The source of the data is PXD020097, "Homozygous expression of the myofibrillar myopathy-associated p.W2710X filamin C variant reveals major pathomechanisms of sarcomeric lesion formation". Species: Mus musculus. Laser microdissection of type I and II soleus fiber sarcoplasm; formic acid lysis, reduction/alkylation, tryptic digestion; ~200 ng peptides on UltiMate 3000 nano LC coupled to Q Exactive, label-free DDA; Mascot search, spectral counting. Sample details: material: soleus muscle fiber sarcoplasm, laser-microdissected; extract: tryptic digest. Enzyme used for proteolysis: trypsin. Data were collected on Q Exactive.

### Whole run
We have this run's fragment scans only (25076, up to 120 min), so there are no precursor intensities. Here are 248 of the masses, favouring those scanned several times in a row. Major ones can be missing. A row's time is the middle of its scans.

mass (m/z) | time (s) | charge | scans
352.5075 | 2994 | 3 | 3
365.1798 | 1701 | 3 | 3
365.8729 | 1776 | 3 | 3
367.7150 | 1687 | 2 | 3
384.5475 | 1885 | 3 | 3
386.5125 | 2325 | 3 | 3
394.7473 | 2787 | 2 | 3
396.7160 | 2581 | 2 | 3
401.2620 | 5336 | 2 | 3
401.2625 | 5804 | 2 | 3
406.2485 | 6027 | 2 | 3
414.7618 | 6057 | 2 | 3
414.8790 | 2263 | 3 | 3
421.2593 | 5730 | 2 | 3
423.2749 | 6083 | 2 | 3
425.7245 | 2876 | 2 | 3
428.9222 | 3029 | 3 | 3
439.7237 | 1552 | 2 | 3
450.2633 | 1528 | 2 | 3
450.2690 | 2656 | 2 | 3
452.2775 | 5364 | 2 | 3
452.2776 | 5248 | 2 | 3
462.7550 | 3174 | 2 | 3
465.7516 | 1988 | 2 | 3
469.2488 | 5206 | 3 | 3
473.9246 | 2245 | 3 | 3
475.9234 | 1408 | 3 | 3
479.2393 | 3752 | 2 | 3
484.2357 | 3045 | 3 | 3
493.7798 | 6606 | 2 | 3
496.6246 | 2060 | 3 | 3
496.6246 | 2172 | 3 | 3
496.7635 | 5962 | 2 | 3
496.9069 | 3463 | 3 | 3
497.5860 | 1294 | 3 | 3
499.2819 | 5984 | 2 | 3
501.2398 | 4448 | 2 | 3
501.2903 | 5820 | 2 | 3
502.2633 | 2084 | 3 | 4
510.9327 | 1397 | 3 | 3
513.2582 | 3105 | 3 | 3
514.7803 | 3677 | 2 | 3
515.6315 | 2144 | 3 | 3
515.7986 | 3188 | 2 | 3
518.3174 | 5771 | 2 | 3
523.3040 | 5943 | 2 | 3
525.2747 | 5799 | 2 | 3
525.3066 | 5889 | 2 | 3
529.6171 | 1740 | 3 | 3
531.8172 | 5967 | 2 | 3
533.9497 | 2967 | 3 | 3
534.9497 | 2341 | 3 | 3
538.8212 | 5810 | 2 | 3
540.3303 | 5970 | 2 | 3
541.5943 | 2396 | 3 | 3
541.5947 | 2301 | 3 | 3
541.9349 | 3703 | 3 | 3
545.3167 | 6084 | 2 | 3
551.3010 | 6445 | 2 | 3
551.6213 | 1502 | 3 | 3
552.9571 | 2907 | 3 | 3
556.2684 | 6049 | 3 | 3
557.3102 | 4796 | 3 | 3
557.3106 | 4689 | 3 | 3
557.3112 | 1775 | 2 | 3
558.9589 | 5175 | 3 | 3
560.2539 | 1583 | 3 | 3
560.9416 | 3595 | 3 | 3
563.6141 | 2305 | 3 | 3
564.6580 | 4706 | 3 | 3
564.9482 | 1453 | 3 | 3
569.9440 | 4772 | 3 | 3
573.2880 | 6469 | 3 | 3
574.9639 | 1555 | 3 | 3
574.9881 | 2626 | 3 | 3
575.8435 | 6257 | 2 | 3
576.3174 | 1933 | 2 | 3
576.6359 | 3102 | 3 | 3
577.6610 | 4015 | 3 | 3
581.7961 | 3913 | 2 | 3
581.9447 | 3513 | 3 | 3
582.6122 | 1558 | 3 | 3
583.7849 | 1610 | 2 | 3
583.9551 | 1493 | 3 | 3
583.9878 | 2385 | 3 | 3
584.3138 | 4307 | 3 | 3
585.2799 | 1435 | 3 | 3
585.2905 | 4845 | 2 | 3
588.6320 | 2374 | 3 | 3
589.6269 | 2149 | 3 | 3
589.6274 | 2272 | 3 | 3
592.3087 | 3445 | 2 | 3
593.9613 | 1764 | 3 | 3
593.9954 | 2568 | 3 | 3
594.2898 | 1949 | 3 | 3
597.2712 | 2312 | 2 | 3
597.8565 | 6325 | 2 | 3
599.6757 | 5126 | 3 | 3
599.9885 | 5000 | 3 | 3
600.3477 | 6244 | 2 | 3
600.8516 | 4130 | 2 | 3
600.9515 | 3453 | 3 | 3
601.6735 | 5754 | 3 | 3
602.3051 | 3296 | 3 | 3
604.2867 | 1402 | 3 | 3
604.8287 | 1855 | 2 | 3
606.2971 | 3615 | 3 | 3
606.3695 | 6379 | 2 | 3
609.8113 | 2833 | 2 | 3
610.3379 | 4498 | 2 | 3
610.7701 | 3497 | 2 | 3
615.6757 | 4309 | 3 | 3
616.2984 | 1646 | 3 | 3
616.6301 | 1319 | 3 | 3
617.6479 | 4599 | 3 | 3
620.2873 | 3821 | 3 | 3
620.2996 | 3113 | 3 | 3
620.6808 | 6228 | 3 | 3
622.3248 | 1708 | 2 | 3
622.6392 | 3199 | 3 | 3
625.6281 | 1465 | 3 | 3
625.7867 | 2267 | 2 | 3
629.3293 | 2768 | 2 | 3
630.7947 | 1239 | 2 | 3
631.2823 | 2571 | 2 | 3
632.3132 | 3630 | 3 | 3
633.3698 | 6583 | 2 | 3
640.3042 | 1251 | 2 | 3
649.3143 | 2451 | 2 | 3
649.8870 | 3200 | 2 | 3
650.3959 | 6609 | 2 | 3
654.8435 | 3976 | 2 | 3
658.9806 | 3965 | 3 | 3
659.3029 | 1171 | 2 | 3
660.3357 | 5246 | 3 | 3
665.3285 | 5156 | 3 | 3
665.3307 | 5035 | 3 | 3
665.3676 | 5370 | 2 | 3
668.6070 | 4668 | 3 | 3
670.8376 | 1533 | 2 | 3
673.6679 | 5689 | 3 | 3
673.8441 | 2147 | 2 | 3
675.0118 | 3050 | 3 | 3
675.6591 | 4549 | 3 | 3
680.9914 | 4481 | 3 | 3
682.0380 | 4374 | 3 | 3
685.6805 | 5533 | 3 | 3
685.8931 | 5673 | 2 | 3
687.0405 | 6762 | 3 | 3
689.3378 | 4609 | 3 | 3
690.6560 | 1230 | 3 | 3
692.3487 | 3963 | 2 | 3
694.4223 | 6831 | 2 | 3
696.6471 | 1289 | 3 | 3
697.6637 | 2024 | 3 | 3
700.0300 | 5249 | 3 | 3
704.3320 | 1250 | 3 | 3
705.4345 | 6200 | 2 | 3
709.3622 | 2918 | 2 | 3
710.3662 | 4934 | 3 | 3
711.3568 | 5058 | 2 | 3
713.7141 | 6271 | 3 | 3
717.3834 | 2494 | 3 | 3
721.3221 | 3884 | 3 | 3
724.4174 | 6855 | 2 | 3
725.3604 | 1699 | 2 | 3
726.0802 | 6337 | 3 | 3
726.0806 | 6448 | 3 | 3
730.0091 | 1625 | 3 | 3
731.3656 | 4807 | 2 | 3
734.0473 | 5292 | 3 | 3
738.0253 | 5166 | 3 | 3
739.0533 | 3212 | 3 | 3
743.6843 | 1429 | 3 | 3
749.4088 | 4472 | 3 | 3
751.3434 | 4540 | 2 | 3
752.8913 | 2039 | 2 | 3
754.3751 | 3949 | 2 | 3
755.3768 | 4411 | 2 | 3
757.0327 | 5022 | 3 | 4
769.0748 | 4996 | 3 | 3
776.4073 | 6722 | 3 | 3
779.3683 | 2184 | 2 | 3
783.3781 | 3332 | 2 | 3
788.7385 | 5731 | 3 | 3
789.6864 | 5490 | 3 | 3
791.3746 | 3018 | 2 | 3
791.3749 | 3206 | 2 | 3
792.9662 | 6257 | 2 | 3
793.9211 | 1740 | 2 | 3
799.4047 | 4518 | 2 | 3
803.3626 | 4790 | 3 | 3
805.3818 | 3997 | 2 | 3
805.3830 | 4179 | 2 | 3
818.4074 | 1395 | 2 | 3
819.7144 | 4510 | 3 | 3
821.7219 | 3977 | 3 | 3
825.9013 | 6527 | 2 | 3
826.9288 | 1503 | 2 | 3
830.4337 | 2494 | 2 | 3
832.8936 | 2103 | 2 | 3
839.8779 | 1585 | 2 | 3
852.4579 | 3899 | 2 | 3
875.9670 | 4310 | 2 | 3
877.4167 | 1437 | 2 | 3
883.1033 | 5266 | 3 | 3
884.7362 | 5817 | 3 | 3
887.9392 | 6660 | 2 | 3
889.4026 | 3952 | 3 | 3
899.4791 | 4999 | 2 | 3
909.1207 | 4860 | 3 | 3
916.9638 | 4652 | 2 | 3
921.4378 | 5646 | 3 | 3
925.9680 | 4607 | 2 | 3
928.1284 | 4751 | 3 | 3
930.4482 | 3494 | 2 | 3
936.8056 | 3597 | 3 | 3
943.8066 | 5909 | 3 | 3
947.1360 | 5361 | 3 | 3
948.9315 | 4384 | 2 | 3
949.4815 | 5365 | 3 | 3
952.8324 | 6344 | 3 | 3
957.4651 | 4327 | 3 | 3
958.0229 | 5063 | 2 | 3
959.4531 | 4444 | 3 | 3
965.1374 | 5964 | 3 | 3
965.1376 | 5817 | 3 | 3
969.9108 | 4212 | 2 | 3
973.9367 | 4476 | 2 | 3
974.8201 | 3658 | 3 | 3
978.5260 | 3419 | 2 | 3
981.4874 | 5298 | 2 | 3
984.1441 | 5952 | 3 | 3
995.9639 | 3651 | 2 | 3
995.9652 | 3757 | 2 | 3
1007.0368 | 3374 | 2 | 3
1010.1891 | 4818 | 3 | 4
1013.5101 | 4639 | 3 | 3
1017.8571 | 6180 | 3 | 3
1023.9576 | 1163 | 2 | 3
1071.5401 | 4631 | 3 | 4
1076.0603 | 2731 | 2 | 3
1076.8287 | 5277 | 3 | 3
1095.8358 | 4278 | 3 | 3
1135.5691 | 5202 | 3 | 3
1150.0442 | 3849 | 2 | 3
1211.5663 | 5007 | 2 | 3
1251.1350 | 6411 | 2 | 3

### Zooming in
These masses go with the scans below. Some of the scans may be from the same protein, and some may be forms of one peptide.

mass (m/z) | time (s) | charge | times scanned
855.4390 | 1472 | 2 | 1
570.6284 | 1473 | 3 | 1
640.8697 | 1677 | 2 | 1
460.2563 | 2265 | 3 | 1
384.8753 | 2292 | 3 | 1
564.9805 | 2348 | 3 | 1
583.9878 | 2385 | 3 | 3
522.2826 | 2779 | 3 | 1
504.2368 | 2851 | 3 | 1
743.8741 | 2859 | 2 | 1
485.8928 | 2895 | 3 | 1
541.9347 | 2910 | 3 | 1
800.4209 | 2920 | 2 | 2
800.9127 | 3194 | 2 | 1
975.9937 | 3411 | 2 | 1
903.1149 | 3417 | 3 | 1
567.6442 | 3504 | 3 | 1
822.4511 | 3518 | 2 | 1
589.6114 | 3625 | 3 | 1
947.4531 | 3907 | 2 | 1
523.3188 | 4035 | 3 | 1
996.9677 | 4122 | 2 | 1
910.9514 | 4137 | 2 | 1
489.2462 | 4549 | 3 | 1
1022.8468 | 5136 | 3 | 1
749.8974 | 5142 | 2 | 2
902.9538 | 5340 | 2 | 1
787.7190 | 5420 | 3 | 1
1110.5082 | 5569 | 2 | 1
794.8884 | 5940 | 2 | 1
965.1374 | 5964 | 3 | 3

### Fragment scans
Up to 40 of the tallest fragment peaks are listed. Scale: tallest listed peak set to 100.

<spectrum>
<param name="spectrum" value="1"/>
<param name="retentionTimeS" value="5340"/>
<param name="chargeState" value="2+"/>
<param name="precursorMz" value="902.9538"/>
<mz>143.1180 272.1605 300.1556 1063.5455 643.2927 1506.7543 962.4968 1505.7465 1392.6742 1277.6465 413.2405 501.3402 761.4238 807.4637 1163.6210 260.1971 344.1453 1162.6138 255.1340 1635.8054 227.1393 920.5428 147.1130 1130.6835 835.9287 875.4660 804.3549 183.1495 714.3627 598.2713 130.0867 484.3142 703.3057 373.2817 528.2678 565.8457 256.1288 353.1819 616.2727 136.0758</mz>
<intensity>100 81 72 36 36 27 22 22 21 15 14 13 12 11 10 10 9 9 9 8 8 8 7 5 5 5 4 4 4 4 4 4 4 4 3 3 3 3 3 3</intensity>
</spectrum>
Matched peaks:
y1-17: 130.0867
a1: 143.1180
y1: 147.1130
y2: 260.1971
a2: 272.1605
b2: 300.1556
internal-LDD: 344.1453
y3: 373.2817
b3: 413.2405
y4-17: 484.3142
y4: 501.3402
b4: 528.2678
b5: 643.2927
y6: 761.4238
y7: 875.4660
y8: 962.4968
y9: 1063.5455
y10: 1162.6138
y10 isotope: 1163.6210
y11: 1277.6465
y12: 1392.6742
y13: 1505.7465
y13 isotope: 1506.7543
Proposed sequence: (cam)-LELDDVTSNMEQIIK
P(correct): 0.65
Next best: LE(cam)LDDVTSNMEQIIK, probability 0.05; something else, probability 0.30
These differ only in where the modification sits.

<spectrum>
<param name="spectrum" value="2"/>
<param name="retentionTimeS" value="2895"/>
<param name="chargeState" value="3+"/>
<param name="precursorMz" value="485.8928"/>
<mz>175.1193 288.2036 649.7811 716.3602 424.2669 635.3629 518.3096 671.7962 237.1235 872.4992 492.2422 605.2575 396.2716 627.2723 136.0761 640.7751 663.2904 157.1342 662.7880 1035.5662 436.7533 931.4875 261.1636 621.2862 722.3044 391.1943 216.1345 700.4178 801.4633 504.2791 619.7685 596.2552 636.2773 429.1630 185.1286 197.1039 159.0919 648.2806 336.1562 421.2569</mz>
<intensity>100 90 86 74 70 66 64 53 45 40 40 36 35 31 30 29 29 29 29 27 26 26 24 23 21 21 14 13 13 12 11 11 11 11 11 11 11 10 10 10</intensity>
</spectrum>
Matched peaks:
a2: 157.1342
y1: 175.1193
b2: 185.1286
y3: 391.1943
y4: 492.2422
y5: 621.2862
y10-18^2: 627.2723
y10^2: 636.2773
y11-18^2: 662.7880
y11-18^2 isotope: 663.2904
y11^2: 671.7962
y6-18: 716.3602
b6: 722.3044
Proposed sequence: LAEQELIETSER and a calcium ion in place of two protons (+37.947 Da), position not fixed by the fragments
P(correct): 0.90

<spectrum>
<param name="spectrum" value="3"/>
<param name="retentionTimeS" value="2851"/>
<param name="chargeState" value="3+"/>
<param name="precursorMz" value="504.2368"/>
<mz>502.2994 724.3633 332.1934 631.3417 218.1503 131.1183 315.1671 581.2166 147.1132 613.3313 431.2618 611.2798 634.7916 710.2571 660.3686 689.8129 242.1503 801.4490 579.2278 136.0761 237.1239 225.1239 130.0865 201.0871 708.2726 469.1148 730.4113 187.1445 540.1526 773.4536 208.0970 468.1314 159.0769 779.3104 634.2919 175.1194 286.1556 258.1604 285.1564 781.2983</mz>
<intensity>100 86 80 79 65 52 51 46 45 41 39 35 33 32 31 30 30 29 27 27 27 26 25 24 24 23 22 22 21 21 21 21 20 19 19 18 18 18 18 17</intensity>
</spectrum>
Matched peaks:
y1-17: 130.0865
y1: 147.1132
internal-EA: 201.0871
y2: 218.1503
b2-17: 225.1239
b2: 242.1503
internal-AVN: 285.1564
y3-17: 315.1671
y3: 332.1934
y4: 431.2618
internal-QDAE(al): 468.1314
internal-DAE(al)E: 469.1148
y5: 502.2994
b5: 581.2166
y6-18: 613.3313
y6: 631.3417
b6: 710.2571
y7: 730.4113
b7: 781.2983
y8: 801.4490
Proposed sequence: LQDAEEAVEAVNAK + an aluminium ion in place of three protons (+23.958 Da) (site open)
P(correct): 0.90

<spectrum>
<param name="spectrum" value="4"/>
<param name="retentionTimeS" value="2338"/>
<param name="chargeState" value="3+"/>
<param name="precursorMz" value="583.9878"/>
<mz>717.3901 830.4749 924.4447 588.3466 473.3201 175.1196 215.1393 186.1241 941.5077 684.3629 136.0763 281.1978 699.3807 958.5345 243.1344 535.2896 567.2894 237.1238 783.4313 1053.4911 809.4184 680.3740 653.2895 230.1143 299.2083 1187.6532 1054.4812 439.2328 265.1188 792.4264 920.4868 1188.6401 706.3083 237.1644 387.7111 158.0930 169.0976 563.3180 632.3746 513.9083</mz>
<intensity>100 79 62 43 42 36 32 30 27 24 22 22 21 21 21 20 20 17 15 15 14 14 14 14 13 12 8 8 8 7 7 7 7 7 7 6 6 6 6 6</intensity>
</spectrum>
Matched peaks:
immonium Y: 136.0763
y1-17: 158.0930
b2-17: 169.0976
y1: 175.1196
b2: 186.1241
internal-LT: 215.1393
internal-TQ: 230.1143
internal-TY-28: 237.1238
y3^2: 237.1644
internal-LE: 243.1344
internal-TY: 265.1188
b3-18: 281.1978
b3: 299.2083
b7-18^2: 387.7111
y3: 473.3201
y8-17^2: 535.2896
b5: 563.3180
y4: 588.3466
y5-18: 699.3807
y5: 717.3901
b7: 792.4264
y6: 830.4749
b8: 920.4868
y7-17: 941.5077
y7: 958.5345
Proposed sequence: GKLTYTQQLEDLK(cam)R
P(correct): 0.75
Next best: something else, probability 0.25

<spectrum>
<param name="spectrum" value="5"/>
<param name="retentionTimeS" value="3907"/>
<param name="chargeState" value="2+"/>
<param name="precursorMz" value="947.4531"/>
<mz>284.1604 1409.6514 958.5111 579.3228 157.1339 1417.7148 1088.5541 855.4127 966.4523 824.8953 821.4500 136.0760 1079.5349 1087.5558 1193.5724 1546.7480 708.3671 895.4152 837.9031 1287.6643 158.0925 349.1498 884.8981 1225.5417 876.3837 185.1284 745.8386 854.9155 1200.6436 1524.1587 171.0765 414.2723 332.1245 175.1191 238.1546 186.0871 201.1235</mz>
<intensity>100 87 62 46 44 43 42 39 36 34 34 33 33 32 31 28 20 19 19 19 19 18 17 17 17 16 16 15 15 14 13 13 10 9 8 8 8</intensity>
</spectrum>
Matched peaks:
immonium Y: 136.0760
a2: 158.0925
y1: 175.1191
b2: 186.0871
b3-17: 332.1245
b3: 349.1498
y4: 579.3228
y5: 708.3671
y6: 821.4500
y13^2: 854.9155
y7: 958.5111
y8: 1087.5558
y8 isotope: 1088.5541
y9: 1200.6436
y10: 1287.6643
Proposed sequence: NAYEESLEHLETFK(fo)R
P(correct): 0.80
Next best: NAYEESLEHLET(fo)FKR, probability 0.05
These differ only in where the modification sits.

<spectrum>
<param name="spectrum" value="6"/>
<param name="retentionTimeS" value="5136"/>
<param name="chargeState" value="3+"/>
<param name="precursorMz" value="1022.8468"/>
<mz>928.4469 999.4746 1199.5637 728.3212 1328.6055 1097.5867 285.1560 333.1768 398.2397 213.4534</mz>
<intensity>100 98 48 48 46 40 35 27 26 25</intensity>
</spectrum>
Matched peaks:
b2: 285.1560
y3: 333.1768
b3: 398.2397
y6: 728.3212
y8: 928.4469
y9: 999.4746
b9: 1097.5867
y11: 1199.5637
y12: 1328.6055
Proposed sequence: (fo)-KQLEAEKLELQSALEEAEASLEHEEGK
P(correct): 0.25
Next best: K(fo)QLEAEKLELQSALEEAEASLEHEEGK, probability 0.10; something else, probability 0.65
These differ only in where the modification sits.

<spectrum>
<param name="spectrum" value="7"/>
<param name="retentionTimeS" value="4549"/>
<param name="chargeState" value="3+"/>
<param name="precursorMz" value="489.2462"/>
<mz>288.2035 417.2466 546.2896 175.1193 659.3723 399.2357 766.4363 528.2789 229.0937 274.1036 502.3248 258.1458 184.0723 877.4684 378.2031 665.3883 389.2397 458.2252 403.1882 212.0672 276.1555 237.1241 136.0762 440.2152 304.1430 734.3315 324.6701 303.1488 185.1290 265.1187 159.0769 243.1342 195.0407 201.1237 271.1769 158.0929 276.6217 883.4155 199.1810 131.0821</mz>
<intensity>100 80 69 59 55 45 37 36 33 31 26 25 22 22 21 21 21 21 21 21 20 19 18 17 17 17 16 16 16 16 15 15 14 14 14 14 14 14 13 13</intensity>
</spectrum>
Matched peaks: nothing assigned
Proposed sequence: not identified

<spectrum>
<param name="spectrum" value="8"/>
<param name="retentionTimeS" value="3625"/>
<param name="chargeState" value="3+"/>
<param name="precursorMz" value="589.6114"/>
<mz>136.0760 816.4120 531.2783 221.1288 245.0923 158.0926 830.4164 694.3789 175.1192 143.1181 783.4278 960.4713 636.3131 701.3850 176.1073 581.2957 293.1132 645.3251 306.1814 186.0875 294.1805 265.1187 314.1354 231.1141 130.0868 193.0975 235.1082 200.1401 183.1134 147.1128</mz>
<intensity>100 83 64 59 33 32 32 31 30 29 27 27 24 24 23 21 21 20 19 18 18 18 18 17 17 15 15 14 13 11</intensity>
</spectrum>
Matched peaks:
y1-17: 130.0868
immonium Y: 136.0760
y1: 147.1128
a2: 158.0926
b2: 186.0875
y2: 294.1805
y4: 581.2957
y10-18^2: 636.3131
y10^2: 645.3251
y5: 694.3789
y7: 960.4713
Proposed sequence: NAYEESLEHLE(cam)TFK
P(correct): 0.70
Next best: something else, probability 0.30

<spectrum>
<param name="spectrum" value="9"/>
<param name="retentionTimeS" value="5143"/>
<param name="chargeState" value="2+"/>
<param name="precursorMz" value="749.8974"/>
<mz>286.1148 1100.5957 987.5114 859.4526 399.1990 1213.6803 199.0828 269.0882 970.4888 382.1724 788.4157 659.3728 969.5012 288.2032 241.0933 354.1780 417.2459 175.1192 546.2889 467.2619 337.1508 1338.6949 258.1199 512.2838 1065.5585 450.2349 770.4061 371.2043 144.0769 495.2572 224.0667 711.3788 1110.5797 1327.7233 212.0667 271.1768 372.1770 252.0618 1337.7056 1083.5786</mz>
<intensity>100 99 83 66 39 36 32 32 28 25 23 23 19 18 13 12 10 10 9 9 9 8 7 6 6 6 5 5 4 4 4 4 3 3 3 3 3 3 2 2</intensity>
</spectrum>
Matched peaks:
a1: 144.0769
y1: 175.1192
a2: 258.1199
b2-17: 269.0882
y2-17: 271.1768
b2: 286.1148
y2: 288.2032
a3: 371.2043
internal-ELE: 372.1770
b3-17: 382.1724
b3: 399.1990
y3: 417.2459
b4-17: 495.2572
b4: 512.2838
y4: 546.2889
y5: 659.3728
b6: 711.3788
y6-18: 770.4061
y6: 788.4157
y7: 859.4526
y8-18: 969.5012
y8-17: 970.4888
y8: 987.5114
y9-17: 1083.5786
y9: 1100.5957
y10: 1213.6803
y11: 1327.7233
Proposed sequence: (cam)-NNLLQAELEELR
P(correct): 0.75
Next best: something else, probability 0.25

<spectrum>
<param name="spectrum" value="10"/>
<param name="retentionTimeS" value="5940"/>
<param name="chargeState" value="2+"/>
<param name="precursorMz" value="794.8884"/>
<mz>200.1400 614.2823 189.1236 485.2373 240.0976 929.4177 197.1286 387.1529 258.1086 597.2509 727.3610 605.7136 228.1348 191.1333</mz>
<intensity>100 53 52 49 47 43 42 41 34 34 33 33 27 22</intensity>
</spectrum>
Matched peaks:
y2: 189.1236
a2: 200.1400
b2: 228.1348
internal-QE-18: 240.0976
internal-QE: 258.1086
internal-QEE: 387.1529
b4: 485.2373
b5-17: 597.2509
b5: 614.2823
b6: 727.3610
b8: 929.4177
Proposed sequence: NLQEEISDLTEQLG
P(correct): 0.90

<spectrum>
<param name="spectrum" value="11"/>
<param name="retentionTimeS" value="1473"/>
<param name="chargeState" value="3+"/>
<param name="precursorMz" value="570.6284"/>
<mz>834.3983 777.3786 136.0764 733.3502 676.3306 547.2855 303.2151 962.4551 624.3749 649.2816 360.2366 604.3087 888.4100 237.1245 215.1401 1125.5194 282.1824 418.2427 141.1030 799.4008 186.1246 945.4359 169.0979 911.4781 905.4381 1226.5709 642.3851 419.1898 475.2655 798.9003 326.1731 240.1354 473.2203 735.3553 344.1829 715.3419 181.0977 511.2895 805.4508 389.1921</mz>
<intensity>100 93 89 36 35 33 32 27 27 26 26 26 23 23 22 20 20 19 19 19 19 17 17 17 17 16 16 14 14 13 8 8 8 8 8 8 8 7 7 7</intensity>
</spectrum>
Matched peaks:
immonium Y: 136.0764
b2-18^2: 141.1030
internal-LT: 215.1401
b2-17: 282.1824
y2: 303.2151
internal-ELT-18: 326.1731
internal-ELT: 344.1829
y6^2: 389.1921
y3: 418.2427
y4: 547.2855
b5-18: 624.3749
b5: 642.3851
y5: 676.3306
y6: 777.3786
y12^2: 798.9003
y12^2 isotope: 799.4008
b6: 805.4508
y7-17: 888.4100
y7: 905.4381
Proposed sequence: IK(cam)ELTYQTEEDRK
P(correct): 0.40
Next best: (cam)-IKELTYQTEEDRK, probability 0.25; IKE(cam)LTYQTEEDRK, probability 0.05; something else, probability 0.30
These differ only in where the modification sits.

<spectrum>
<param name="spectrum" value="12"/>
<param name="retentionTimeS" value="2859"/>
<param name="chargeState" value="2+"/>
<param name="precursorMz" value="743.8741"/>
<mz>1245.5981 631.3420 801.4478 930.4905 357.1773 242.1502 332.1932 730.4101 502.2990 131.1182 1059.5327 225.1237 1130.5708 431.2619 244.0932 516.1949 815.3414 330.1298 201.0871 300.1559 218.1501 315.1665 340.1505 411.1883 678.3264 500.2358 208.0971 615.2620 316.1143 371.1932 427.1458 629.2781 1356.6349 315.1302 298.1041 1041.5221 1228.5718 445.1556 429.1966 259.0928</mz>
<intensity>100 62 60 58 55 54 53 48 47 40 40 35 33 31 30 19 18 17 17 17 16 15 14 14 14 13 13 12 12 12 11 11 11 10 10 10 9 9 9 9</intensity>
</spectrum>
Compared with scan 3, this peptide measures about 23.95 Da lighter. The peaks in common include that scan's b2, y2, y3, y4, y5, y6, y7 and y8.
Matched peaks:
internal-AE: 201.0871
y2: 218.1501
b2-17: 225.1237
b2: 242.1502
internal-QD: 244.0932
internal-EE: 259.0928
internal-DAE-18: 298.1041
internal-EAV: 300.1559
internal-QDA: 315.1302
y3-17: 315.1665
internal-DAE: 316.1143
internal-AEE: 330.1298
y3: 332.1932
b3-17: 340.1505
b3: 357.1773
internal-AVEA: 371.1932
b4-17: 411.1883
internal-EEAV: 429.1966
y4: 431.2619
internal-DAEE: 445.1556
y5: 502.2990
y6: 631.3420
y13-18^2: 678.3264
y7: 730.4101
y8: 801.4478
y9: 930.4905
y10-18: 1041.5221
y10: 1059.5327
y11: 1130.5708
y12-17: 1228.5718
y12: 1245.5981
y13-17: 1356.6349
Proposed sequence: LQDAEEAVEAVNAK
P(correct): 0.99

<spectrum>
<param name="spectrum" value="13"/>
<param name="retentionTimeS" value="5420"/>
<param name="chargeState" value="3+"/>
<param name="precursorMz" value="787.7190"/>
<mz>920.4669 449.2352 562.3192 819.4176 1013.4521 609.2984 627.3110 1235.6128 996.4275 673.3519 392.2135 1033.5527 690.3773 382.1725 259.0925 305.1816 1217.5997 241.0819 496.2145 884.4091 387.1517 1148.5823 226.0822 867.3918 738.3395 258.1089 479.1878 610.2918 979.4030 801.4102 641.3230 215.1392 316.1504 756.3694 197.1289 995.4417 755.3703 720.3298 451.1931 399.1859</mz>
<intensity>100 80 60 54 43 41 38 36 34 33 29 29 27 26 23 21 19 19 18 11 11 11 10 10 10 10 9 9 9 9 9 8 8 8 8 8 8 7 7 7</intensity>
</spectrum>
Matched peaks:
internal-LT-18: 197.1289
internal-LT: 215.1392
b2-18: 226.0822
internal-EE-18: 241.0819
internal-QE: 258.1089
internal-EE: 259.0925
y3: 305.1816
internal-ISD: 316.1504
b3-18: 382.1725
internal-QEE: 387.1517
y4: 392.2135
y5: 449.2352
b4-18: 496.2145
y6: 562.3192
b5-18: 609.2984
b5: 627.3110
y7-17: 673.3519
y7: 690.3773
b6-17: 738.3395
b6: 755.3703
y8-18: 801.4102
y8: 819.4176
b7-17: 867.3918
b7: 884.4091
y9: 920.4669
b8-18: 995.4417
b8-17: 996.4275
b8: 1013.4521
y10: 1033.5527
y11: 1148.5823
y12-18: 1217.5997
y12: 1235.6128
Proposed sequence: ENK(fo)NLQEEISDLTEQLGSTGK
P(correct): 0.65
Next best: (fo)-ENKNLQEEISDLTEQLGSTGK, probability 0.25
These differ only in where the modification sits.

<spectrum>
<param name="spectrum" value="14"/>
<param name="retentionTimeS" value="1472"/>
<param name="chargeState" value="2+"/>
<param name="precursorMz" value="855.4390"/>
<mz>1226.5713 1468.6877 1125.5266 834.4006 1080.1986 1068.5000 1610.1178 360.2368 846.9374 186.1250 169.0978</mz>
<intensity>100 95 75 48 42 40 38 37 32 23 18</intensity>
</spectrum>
Matched peaks:
y1-18: 186.1250
y2: 360.2368
y6: 834.4006
p-17^2: 846.9374
y8: 1125.5266
y9: 1226.5713
y11: 1468.6877
Proposed sequence: IKELTYQTEEDRK(cam)
P(correct): 0.35
Next best: something else, probability 0.65

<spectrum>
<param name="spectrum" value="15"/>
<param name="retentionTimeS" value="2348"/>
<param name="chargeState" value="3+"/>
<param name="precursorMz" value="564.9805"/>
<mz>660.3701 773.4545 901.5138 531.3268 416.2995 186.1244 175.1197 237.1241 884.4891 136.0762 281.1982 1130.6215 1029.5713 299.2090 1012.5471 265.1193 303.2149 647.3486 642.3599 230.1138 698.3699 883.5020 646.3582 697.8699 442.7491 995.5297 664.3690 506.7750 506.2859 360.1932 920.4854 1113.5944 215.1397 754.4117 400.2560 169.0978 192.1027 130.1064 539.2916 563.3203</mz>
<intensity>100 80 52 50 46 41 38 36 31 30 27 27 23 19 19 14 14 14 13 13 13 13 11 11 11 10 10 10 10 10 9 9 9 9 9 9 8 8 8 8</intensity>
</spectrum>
Matched peaks:
immonium Y: 136.0762
b2-17: 169.0978
y1: 175.1197
b2: 186.1244
internal-LT: 215.1397
internal-TQ: 230.1138
internal-TY-28: 237.1241
internal-TY: 265.1193
b3-18: 281.1982
b3: 299.2090
y2: 303.2149
b4: 400.2560
y3: 416.2995
y7-17^2: 442.7491
y8-18^2: 506.2859
y8-17^2: 506.7750
y4: 531.3268
b5: 563.3203
y5-18: 642.3599
b6-18: 646.3582
y10^2: 647.3486
y5: 660.3701
b6: 664.3690
y11^2: 697.8699
y11^2 isotope: 698.3699
y12^2: 754.4117
y6: 773.4545
y7-18: 883.5020
y7-17: 884.4891
y7: 901.5138
b8: 920.4854
y8-17: 1012.5471
y8: 1029.5713
y9-17: 1113.5944
y9: 1130.6215
Proposed sequence: GKLTYTQQLEDLKR
P(correct): 0.99

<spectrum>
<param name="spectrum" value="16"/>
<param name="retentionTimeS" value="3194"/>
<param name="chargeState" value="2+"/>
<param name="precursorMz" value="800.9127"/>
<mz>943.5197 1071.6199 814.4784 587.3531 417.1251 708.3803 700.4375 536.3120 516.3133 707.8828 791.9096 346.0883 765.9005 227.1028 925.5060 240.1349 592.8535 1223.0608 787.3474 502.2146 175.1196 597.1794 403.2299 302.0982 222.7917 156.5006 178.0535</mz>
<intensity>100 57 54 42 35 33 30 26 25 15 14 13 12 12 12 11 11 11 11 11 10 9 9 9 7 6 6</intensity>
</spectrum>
Matched peaks:
y1: 175.1196
b3: 302.0982
internal-N(deam)DD: 346.0883
y3: 403.2299
b4: 417.1251
y4: 516.3133
y9^2: 536.3120
y5: 587.3531
y10^2: 592.8535
y6: 700.4375
y12^2: 707.8828
b7: 787.3474
p-18^2: 791.9096
y7: 814.4784
y8-18: 925.5060
y8: 943.5197
y9: 1071.6199
Proposed sequence: AN(deam)DDLKENIAIVER
P(correct): 0.98

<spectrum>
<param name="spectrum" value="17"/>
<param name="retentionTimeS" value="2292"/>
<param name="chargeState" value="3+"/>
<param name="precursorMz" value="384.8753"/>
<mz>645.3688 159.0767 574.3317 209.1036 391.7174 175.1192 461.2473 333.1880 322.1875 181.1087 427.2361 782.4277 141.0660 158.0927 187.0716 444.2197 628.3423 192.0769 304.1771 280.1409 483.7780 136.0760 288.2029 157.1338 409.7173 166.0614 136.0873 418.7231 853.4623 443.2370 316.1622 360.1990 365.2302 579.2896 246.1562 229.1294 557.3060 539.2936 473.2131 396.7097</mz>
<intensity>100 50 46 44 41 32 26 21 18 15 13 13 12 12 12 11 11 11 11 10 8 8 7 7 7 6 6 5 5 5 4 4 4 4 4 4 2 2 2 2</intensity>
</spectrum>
Matched peaks:
y1-17: 158.0927
a2: 159.0767
y1: 175.1192
internal-AH-28: 181.1087
b2: 187.0716
internal-AH: 209.1036
y2-17: 229.1294
y2: 246.1562
internal-AHA: 280.1409
y3-17: 316.1622
internal-LAH: 322.1875
y3: 333.1880
y7^2: 391.7174
y8-17^2: 418.7231
y8^2: 427.2361
y4-18: 443.2370
y4-17: 444.2197
y4: 461.2473
y9^2: 483.7780
y5-17: 557.3060
y5: 574.3317
b6: 579.2896
y6-17: 628.3423
y6: 645.3688
y7: 782.4277
y8: 853.4623
Proposed sequence: N(deam)ALAHALQSAR
P(correct): 0.95

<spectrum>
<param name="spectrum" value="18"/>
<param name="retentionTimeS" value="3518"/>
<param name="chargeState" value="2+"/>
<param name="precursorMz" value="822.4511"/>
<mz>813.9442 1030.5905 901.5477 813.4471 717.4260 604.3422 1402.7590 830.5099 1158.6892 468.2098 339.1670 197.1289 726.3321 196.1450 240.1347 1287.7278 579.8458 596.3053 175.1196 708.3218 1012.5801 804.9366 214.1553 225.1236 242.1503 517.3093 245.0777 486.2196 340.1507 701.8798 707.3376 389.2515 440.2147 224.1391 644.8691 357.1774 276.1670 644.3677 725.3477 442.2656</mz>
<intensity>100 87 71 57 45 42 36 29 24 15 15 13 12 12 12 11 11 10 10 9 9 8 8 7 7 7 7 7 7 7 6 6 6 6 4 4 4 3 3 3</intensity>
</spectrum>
Matched peaks:
y1: 175.1196
a2: 214.1553
b2-18: 224.1391
b2-17: 225.1236
b2: 242.1503
internal-DE: 245.0777
y2: 276.1670
b3-18: 339.1670
b3-17: 340.1507
b3: 357.1774
y3: 389.2515
internal-KEAL: 442.2656
b4-18: 468.2098
b4: 486.2196
y4: 517.3093
y10^2: 579.8458
b5-18: 596.3053
y5: 604.3422
y11^2: 644.3677
y11^2 isotope: 644.8691
y12^2: 701.8798
y6: 717.4260
b6-18: 725.3477
b6-17: 726.3321
p-18^2: 813.4471
p-17^2: 813.9442
y7: 830.5099
y8: 901.5477
y9-18: 1012.5801
y9: 1030.5905
y10: 1158.6892
y11: 1287.7278
y12: 1402.7590
Proposed sequence: QLDEKEALISQLTR
P(correct): 0.99

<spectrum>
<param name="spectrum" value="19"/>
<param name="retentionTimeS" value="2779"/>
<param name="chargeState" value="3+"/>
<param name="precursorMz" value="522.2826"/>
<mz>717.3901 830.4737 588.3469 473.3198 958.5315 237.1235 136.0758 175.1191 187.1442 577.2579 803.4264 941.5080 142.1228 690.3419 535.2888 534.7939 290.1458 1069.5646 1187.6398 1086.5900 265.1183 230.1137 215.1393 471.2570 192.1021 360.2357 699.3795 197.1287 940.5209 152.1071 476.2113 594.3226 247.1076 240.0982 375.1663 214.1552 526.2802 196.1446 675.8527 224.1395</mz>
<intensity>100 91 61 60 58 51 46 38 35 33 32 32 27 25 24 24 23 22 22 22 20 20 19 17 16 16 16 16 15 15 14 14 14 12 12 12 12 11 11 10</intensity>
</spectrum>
Matched peaks:
immonium Y: 136.0758
y1: 175.1191
a2: 187.1442
b2-18: 197.1287
b2: 215.1393
internal-TQ: 230.1137
internal-TY-28: 237.1235
internal-TY-18: 247.1076
internal-TY: 265.1183
y2: 360.2357
y7-17^2: 471.2570
y3: 473.3198
y8-18^2: 534.7939
y8-17^2: 535.2888
y4: 588.3469
y9^2: 594.3226
y10^2: 675.8527
y5-18: 699.3795
y5: 717.3901
y6: 830.4737
y7-18: 940.5209
y7-17: 941.5080
y7: 958.5315
y8-17: 1069.5646
y8: 1086.5900
y9: 1187.6398
Proposed sequence: LTYTQQLEDLK(cam)R
P(correct): 0.90

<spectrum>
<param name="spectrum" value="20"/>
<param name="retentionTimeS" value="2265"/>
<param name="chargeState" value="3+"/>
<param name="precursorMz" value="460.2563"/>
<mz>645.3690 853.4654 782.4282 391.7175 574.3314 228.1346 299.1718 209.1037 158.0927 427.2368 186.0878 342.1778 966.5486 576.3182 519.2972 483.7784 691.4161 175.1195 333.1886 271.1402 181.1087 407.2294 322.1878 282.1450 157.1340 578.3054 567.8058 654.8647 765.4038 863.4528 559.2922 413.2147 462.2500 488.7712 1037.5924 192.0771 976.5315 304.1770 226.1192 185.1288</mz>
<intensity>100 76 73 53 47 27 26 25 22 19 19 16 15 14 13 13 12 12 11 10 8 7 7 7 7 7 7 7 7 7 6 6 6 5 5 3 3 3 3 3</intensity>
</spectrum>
Against scan 17, the neutral mass is about 226.14 Da heavier. Shared peaks include scan 17's y3, y5, y6, y7, y7^2, y8, y8^2 and y9^2. Shifted by that mass: scan 17's b2 to 413.2147 (b4 here).
Matched peaks:
internal-AL-28: 157.1340
y1-17: 158.0927
y1: 175.1195
internal-AH-28: 181.1087
internal-AL: 185.1288
internal-NA: 186.0878
internal-AH: 209.1037
b2: 228.1346
internal-K(fo)N: 271.1402
b6^2: 299.1718
internal-LAH: 322.1878
y3: 333.1886
b3: 342.1778
y7^2: 391.7175
b4: 413.2147
y8^2: 427.2368
y9^2: 483.7784
y10^2: 519.2972
y11-17^2: 567.8058
y5: 574.3314
y11^2: 576.3182
y6: 645.3690
y7-17: 765.4038
y7: 782.4282
y8: 853.4654
y9: 966.5486
y10: 1037.5924
Proposed sequence: AK(fo)NALAHALQSAR
P(correct): 0.85
Next best: (fo)-AKNALAHALQSAR, probability 0.05
These differ only in where the modification sits.

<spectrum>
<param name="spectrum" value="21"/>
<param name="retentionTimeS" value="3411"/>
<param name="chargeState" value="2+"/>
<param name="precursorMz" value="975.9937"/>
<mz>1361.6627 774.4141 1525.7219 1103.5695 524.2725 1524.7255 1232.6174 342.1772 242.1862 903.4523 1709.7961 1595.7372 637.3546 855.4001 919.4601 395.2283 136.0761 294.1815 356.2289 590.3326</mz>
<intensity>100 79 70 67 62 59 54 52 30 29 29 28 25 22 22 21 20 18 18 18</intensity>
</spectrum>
Matched peaks:
immonium Y: 136.0761
b2: 242.1862
y2: 294.1815
b3: 356.2289
y3: 395.2283
y4: 524.2725
b5: 590.3326
y5: 637.3546
y6: 774.4141
y14^2: 855.4001
y7: 903.4523
y15^2: 919.4601
y9: 1103.5695
y10: 1232.6174
y11: 1361.6627
y12: 1524.7255
y12 isotope: 1525.7219
y13: 1595.7372
y14: 1709.7961
Proposed sequence: LKNAYEESLEHLETFK
P(correct): 0.99

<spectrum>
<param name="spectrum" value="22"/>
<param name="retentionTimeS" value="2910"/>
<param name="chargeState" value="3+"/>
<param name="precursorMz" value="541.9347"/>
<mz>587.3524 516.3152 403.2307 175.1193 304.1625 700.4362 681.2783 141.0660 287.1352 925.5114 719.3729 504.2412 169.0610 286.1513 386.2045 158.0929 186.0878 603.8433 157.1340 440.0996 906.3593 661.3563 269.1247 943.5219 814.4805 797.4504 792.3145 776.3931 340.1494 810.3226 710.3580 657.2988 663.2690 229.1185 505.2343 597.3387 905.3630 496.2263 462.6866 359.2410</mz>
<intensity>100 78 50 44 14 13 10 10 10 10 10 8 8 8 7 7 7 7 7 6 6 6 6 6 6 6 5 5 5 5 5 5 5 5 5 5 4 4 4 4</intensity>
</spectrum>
Compared with scan 16, the neutral mass is about 22.97 Da heavier. Shared peaks include scan 16's y1, y3, y4, y5, y6, y7 and y8. Moved by the same mass: that scan's b4 to 440.0996, b7 to 810.3226.
Matched peaks:
a2: 158.0929
b2-17: 169.0610
y1: 175.1193
b2: 186.0878
internal-VE: 229.1185
y2-18: 286.1513
y2-17: 287.1352
y2: 304.1625
y3-17: 386.2045
y3: 403.2307
b4: 440.0996
b8^2: 462.6866
y4: 516.3152
y5: 587.3524
b6-18: 663.2690
b6: 681.2783
y6: 700.4362
b7-18: 792.3145
y7-17: 797.4504
b7: 810.3226
y7: 814.4805
b8-18: 906.3593
y8-18: 925.5114
y8: 943.5219
Proposed sequence: ANDDLKENIAIVER, carrying an aluminium ion in place of three protons (+23.958 Da) at an undetermined site
P(correct): 0.90

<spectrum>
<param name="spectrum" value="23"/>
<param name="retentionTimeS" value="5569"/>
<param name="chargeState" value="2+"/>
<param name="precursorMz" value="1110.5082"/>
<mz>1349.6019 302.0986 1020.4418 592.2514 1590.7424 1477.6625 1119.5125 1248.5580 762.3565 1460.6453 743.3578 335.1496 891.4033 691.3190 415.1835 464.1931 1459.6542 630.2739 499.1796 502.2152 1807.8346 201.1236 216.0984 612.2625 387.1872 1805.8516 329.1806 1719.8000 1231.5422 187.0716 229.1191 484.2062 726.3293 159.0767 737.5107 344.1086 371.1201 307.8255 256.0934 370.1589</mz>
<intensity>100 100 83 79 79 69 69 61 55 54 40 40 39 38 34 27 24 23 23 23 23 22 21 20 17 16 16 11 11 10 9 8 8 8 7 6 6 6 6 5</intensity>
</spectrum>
Matched peaks:
a2: 159.0767
b2: 187.0716
internal-LS: 201.1236
internal-SQ: 216.0984
internal-DL: 229.1191
b3: 302.0986
internal-LSQ: 329.1806
y2: 335.1496
a4: 387.1872
b4: 415.1835
y3: 464.1931
b5-18: 484.2062
b5: 502.2152
y4: 592.2514
b6-18: 612.2625
b6: 630.2739
y5: 691.3190
b7-17: 726.3293
b7: 743.3578
y6: 762.3565
y7: 891.4033
y8: 1020.4418
y9: 1119.5125
y10: 1248.5580
y11: 1349.6019
y12-18: 1459.6542
y12-17: 1460.6453
y12: 1477.6625
y13: 1590.7424
y15: 1805.8516
Proposed sequence: DADLSQLQTEVEEAVQEC(cam)R
P(correct): 0.99

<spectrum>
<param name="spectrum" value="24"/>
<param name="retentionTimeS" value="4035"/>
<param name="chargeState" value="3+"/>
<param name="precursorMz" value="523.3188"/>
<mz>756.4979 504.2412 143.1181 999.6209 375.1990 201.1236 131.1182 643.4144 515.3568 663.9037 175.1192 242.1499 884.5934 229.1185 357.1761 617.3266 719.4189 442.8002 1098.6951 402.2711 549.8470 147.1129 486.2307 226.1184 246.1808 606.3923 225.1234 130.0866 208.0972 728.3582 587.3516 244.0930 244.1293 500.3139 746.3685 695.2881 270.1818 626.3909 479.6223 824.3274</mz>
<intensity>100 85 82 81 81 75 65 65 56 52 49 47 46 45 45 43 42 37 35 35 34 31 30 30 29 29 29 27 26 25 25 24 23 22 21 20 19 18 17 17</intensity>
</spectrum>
Matched peaks:
y1-17: 130.0866
y1: 147.1129
internal-DL-28: 201.1236
b2-17: 225.1234
internal-DL: 229.1185
b2: 242.1499
internal-QD: 244.0930
internal-DK: 244.1293
y2: 246.1808
internal-LK(fo): 270.1818
b3: 357.1761
y3: 402.2711
y7^2: 442.8002
y8^2: 500.3139
y4: 515.3568
y9^2: 549.8470
y10^2: 606.3923
y5-17: 626.3909
y5: 643.4144
y11^2: 663.9037
y12-17^2: 719.4189
y6: 756.4979
y7: 884.5934
y8: 999.6209
y9: 1098.6951
Proposed sequence: LQDLVDKLQLK(fo)VK
P(correct): 0.90

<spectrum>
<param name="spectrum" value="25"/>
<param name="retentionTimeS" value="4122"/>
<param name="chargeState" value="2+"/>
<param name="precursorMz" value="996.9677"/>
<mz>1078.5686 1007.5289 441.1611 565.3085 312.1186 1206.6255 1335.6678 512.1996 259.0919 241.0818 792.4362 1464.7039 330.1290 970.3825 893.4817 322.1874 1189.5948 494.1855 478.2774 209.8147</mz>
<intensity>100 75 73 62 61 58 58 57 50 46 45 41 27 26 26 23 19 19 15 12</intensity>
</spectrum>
Matched peaks:
internal-EE-18: 241.0818
internal-EE: 259.0919
b3-17: 312.1186
y2: 322.1874
internal-AEE: 330.1290
b4-17: 441.1611
y3: 478.2774
b5-17: 512.1996
y4: 565.3085
y6: 792.4362
y7: 893.4817
y8: 1007.5289
y9: 1078.5686
y10-17: 1189.5948
y10: 1206.6255
y11: 1335.6678
y12: 1464.7039
Proposed sequence: QAEEAEEQANTNLSK(fo)FR
P(correct): 0.90

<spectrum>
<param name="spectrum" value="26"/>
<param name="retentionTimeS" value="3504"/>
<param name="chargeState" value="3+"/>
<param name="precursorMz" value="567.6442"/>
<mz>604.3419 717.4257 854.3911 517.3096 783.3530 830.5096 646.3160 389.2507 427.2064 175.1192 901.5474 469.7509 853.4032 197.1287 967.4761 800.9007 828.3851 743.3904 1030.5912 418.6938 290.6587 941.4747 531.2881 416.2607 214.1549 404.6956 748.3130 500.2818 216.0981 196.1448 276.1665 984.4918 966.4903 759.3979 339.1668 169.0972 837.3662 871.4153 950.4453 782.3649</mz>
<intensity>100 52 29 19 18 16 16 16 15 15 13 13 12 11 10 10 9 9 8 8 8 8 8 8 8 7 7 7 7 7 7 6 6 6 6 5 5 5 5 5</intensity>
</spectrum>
Matched peaks:
y1: 175.1192
a2: 214.1549
internal-SQ: 216.0981
y2: 276.1665
b3-18: 339.1668
y3: 389.2507
b7-18^2: 427.2064
y4-17: 500.2818
y4: 517.3096
y5: 604.3419
y6: 717.4257
b6-18: 782.3649
b6-17: 783.3530
y7: 830.5096
b7-18: 853.4032
b7-17: 854.3911
b7: 871.4153
y8: 901.5474
b8-18: 966.4903
b8-17: 967.4761
b8: 984.4918
y9: 1030.5912
Proposed sequence: QLDEK(cam)EALISQLTR
P(correct): 0.25
Next best: QLDE(cam)KEALISQLTR, probability 0.25; (cam)-QLDEKEALISQLTR, probability 0.20; something else, probability 0.30
These differ only in where the modification sits.

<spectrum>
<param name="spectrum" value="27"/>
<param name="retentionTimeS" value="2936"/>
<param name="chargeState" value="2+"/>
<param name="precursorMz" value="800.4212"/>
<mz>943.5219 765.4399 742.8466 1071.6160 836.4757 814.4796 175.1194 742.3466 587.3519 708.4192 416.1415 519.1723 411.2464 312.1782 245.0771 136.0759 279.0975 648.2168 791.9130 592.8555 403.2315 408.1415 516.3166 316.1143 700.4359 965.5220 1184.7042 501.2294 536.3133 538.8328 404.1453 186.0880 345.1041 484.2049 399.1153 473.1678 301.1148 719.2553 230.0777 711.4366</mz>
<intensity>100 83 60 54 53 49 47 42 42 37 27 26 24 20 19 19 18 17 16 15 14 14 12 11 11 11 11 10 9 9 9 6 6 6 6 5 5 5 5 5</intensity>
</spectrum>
Against scan 16, the neutral mass is about 0.98 Da lighter. Shared peaks include that scan's y4, y5, y6, y7, y8, y9, y9^2 and y10^2. Moved by the same mass: that scan's b3 to 301.1148, b4 to 416.1415.
Matched peaks:
y1: 175.1194
b2: 186.0880
internal-ND: 230.0777
b3: 301.1148
internal-NDD: 345.1041
b4-17: 399.1153
y3: 403.2315
b4: 416.1415
y4: 516.3166
y9^2: 536.3133
y5: 587.3519
y10^2: 592.8555
y6: 700.4359
p-17^2: 791.9130
y7: 814.4796
y8: 943.5219
y9: 1071.6160
y10: 1184.7042
Proposed sequence: ANDDLKENIAIVER
P(correct): 0.99

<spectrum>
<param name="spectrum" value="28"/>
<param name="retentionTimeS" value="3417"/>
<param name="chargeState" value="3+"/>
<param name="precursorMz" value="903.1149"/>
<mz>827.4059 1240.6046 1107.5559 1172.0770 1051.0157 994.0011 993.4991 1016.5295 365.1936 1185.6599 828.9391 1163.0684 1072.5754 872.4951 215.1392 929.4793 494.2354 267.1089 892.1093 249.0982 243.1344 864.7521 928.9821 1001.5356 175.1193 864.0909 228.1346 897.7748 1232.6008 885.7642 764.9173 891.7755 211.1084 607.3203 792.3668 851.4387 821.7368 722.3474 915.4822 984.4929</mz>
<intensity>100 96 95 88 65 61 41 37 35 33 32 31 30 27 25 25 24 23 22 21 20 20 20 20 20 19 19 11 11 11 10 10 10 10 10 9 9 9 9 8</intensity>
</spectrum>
Matched peaks:
y1: 175.1193
b2-17: 211.1084
internal-EL-28: 215.1392
b2: 228.1346
internal-EL: 243.1344
internal-HE-18: 249.0982
internal-HE: 267.1089
b3: 365.1936
b4: 494.2354
b5: 607.3203
b6: 722.3474
y21^3: 827.4059
y14^2: 828.9391
y7: 872.4951
y16^2: 928.9821
y16^2 isotope: 929.4793
y17^2: 993.4991
y17^2 isotope: 994.0011
y8: 1001.5356
y18^2: 1051.0157
y9: 1072.5754
y19^2: 1107.5559
y20-18^2: 1163.0684
y20^2: 1172.0770
y10: 1185.6599
y21^2: 1240.6046
Proposed sequence: VQHELDEAEERADIAESQVNK(fo)LR
P(correct): 0.75
Next best: VQHELDEAEERADIAES(fo)QVNKLR, probability 0.15
These differ only in where the modification sits.

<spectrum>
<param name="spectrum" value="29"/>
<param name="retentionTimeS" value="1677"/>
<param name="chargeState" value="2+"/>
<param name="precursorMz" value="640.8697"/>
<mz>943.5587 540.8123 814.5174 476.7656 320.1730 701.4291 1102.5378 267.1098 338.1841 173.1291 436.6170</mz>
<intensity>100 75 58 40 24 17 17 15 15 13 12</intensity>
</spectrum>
Matched peaks:
a2: 173.1291
internal-HE: 267.1098
b3-18: 320.1730
b3: 338.1841
y8^2: 540.8123
y5: 701.4291
y6: 814.5174
y7: 943.5587
Proposed sequence: SIHELEK(fo)IRK
P(correct): 0.35
Next best: something else, probability 0.65

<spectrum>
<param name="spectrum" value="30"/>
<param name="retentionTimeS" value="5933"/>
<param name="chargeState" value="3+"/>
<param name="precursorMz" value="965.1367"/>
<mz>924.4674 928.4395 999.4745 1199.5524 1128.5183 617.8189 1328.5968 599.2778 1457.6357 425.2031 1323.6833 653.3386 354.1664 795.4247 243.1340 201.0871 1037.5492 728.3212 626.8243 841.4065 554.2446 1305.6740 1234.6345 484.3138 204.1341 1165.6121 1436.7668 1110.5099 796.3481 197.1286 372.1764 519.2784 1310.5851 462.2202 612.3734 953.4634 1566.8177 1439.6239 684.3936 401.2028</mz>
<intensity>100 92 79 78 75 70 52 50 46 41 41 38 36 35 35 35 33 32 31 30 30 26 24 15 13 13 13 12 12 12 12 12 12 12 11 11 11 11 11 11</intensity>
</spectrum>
Matched peaks:
a2: 197.1286
internal-EA: 201.0871
y2: 204.1341
internal-LE: 243.1340
b3: 354.1664
internal-LEE: 372.1764
internal-SALE: 401.2028
b4: 425.2031
y4: 462.2202
internal-KLEL: 484.3138
b9^2: 519.2784
b5: 554.2446
y5: 599.2778
b11-18^2: 617.8189
b11^2: 626.8243
b12-18^2: 653.3386
y6: 728.3212
b7: 795.4247
y7: 841.4065
b8: 924.4674
y8: 928.4395
y9: 999.4745
b9: 1037.5492
y10-18: 1110.5099
y10: 1128.5183
b10: 1165.6121
y11: 1199.5524
b11-18: 1234.6345
b12-18: 1305.6740
y12-18: 1310.5851
b12: 1323.6833
y12: 1328.5968
b13: 1436.7668
y13-18: 1439.6239
y13: 1457.6357
Proposed sequence: (pyro)-QLEAEKLELQSALEEAEASLEHEEGK
P(correct): 0.99

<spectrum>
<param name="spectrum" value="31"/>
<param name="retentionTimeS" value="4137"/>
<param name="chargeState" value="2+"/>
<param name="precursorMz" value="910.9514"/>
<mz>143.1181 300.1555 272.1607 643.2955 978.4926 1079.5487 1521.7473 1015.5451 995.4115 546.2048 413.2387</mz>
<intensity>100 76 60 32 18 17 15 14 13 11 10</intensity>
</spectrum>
Matched peaks:
a1: 143.1181
a2: 272.1607
b2: 300.1555
b3: 413.2387
b5: 643.2955
y8: 978.4926
y9-64: 1015.5451
y9: 1079.5487
y13: 1521.7473
Proposed sequence: (cam)-LELDDVTSNM(ox)EQIIK
P(correct): 0.35
Next best: something else, probability 0.65

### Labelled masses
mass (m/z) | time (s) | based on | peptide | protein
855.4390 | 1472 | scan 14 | IKELTYQTEEDRK(cam) (only a guess) | Myh7, if the peptide is right
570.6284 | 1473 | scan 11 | IK(cam)ELTYQTEEDRK (only a guess) | Myh7, if the peptide is right
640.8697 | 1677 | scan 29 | SIHELEK(fo)IRK (only a guess) | Myh7, if the peptide is right
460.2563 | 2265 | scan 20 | AK(fo)NALAHALQSAR (site uncertain) | Myh7 (or a close relative)
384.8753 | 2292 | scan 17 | N(deam)ALAHALQSAR | Myh7 (or a close relative)
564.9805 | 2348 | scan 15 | GKLTYTQQLEDLKR | Myh7
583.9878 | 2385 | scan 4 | GKLTYTQQLEDLK(cam)R (uncertain) | Myh7, if the peptide is right
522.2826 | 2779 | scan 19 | LTYTQQLEDLK(cam)R | Myh7
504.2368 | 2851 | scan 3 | LQDAEEAVEAVNAK with an aluminium ion in place of three protons (+23.958 Da); the site is not settled | Myh7 (or a close relative)
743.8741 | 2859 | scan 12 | LQDAEEAVEAVNAK | Myh7 (or a close relative)
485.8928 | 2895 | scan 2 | LAEQELIETSER + a calcium ion in place of two protons (+37.947 Da) (site open) | Myh7 (or a close relative)
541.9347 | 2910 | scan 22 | ANDDLKENIAIVER plus an aluminium ion in place of three protons (+23.958 Da), site not determined | Myh7 (or a close relative)
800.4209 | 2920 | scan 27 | ANDDLKENIAIVER | Myh7 (or a close relative)
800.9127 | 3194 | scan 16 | AN(deam)DDLKENIAIVER | Myh7 (or a close relative)
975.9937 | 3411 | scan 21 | LKNAYEESLEHLETFK | Myh7 (or a close relative)
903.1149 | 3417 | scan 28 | VQHELDEAEERADIAESQVNK(fo)LR (site uncertain) | Myh7 (or a close relative)
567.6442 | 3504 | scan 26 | QLDEK(cam)EALISQLTR (only a guess) | Myh7, if the peptide is right
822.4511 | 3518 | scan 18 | QLDEKEALISQLTR | Myh7
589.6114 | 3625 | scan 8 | NAYEESLEHLE(cam)TFK (uncertain) | Myh7 (or a close relative), if the peptide is right
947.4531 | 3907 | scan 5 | NAYEESLEHLETFK(fo)R (site uncertain) | Myh7 (or a close relative)
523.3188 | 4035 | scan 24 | LQDLVDKLQLK(fo)VK | Myh7 (or a close relative)
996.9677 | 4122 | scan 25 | QAEEAEEQANTNLSK(fo)FR | Myh7 (or a close relative)
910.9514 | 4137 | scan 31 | (cam)-LELDDVTSNM(ox)EQIIK (only a guess) | Myh7 (or a close relative), if the peptide is right
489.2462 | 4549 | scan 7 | unknown | -
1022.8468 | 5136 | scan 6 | (fo)-KQLEAEKLELQSALEEAEASLEHEEGK (only a guess) | Myh7, if the peptide is right
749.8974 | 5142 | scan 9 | (cam)-NNLLQAELEELR (uncertain) | Myh7 (or a close relative), if the peptide is right
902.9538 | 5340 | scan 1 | (cam)-LELDDVTSNMEQIIK (uncertain) | Myh7 (or a close relative), if the peptide is right
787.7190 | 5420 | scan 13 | ENK(fo)NLQEEISDLTEQLGSTGK (site uncertain) | Myh7
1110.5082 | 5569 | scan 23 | DADLSQLQTEVEEAVQEC(cam)R | Myh7
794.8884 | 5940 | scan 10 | NLQEEISDLTEQLG | Myh7 (or a close relative)
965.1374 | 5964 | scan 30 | (pyro)-QLEAEKLELQSALEEAEASLEHEEGK | Myh7

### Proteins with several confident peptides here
- Scans 2, 3, 5, 10, 12, 13, 15, 16, 17, 18, 19, 20, 21, 22, 23, 24, 25, 27, 28 and 30: 17 peptides of Myosin-7 (Myh7, Q91Z83). These scans cover residues 1290-1317, 1325-1337, 1397-1410, 1484-1521, 1532-1557, 1663-1676, 1701-1712, 1731-1749, 1864-1876, 1881-1897 and 1899-1921 of its 1935 residues. 11 of the peptides could also come from a close relative. Scans 1, 4, 6, 8, 9, 11, 14, 26, 29 and 31 may belong here too.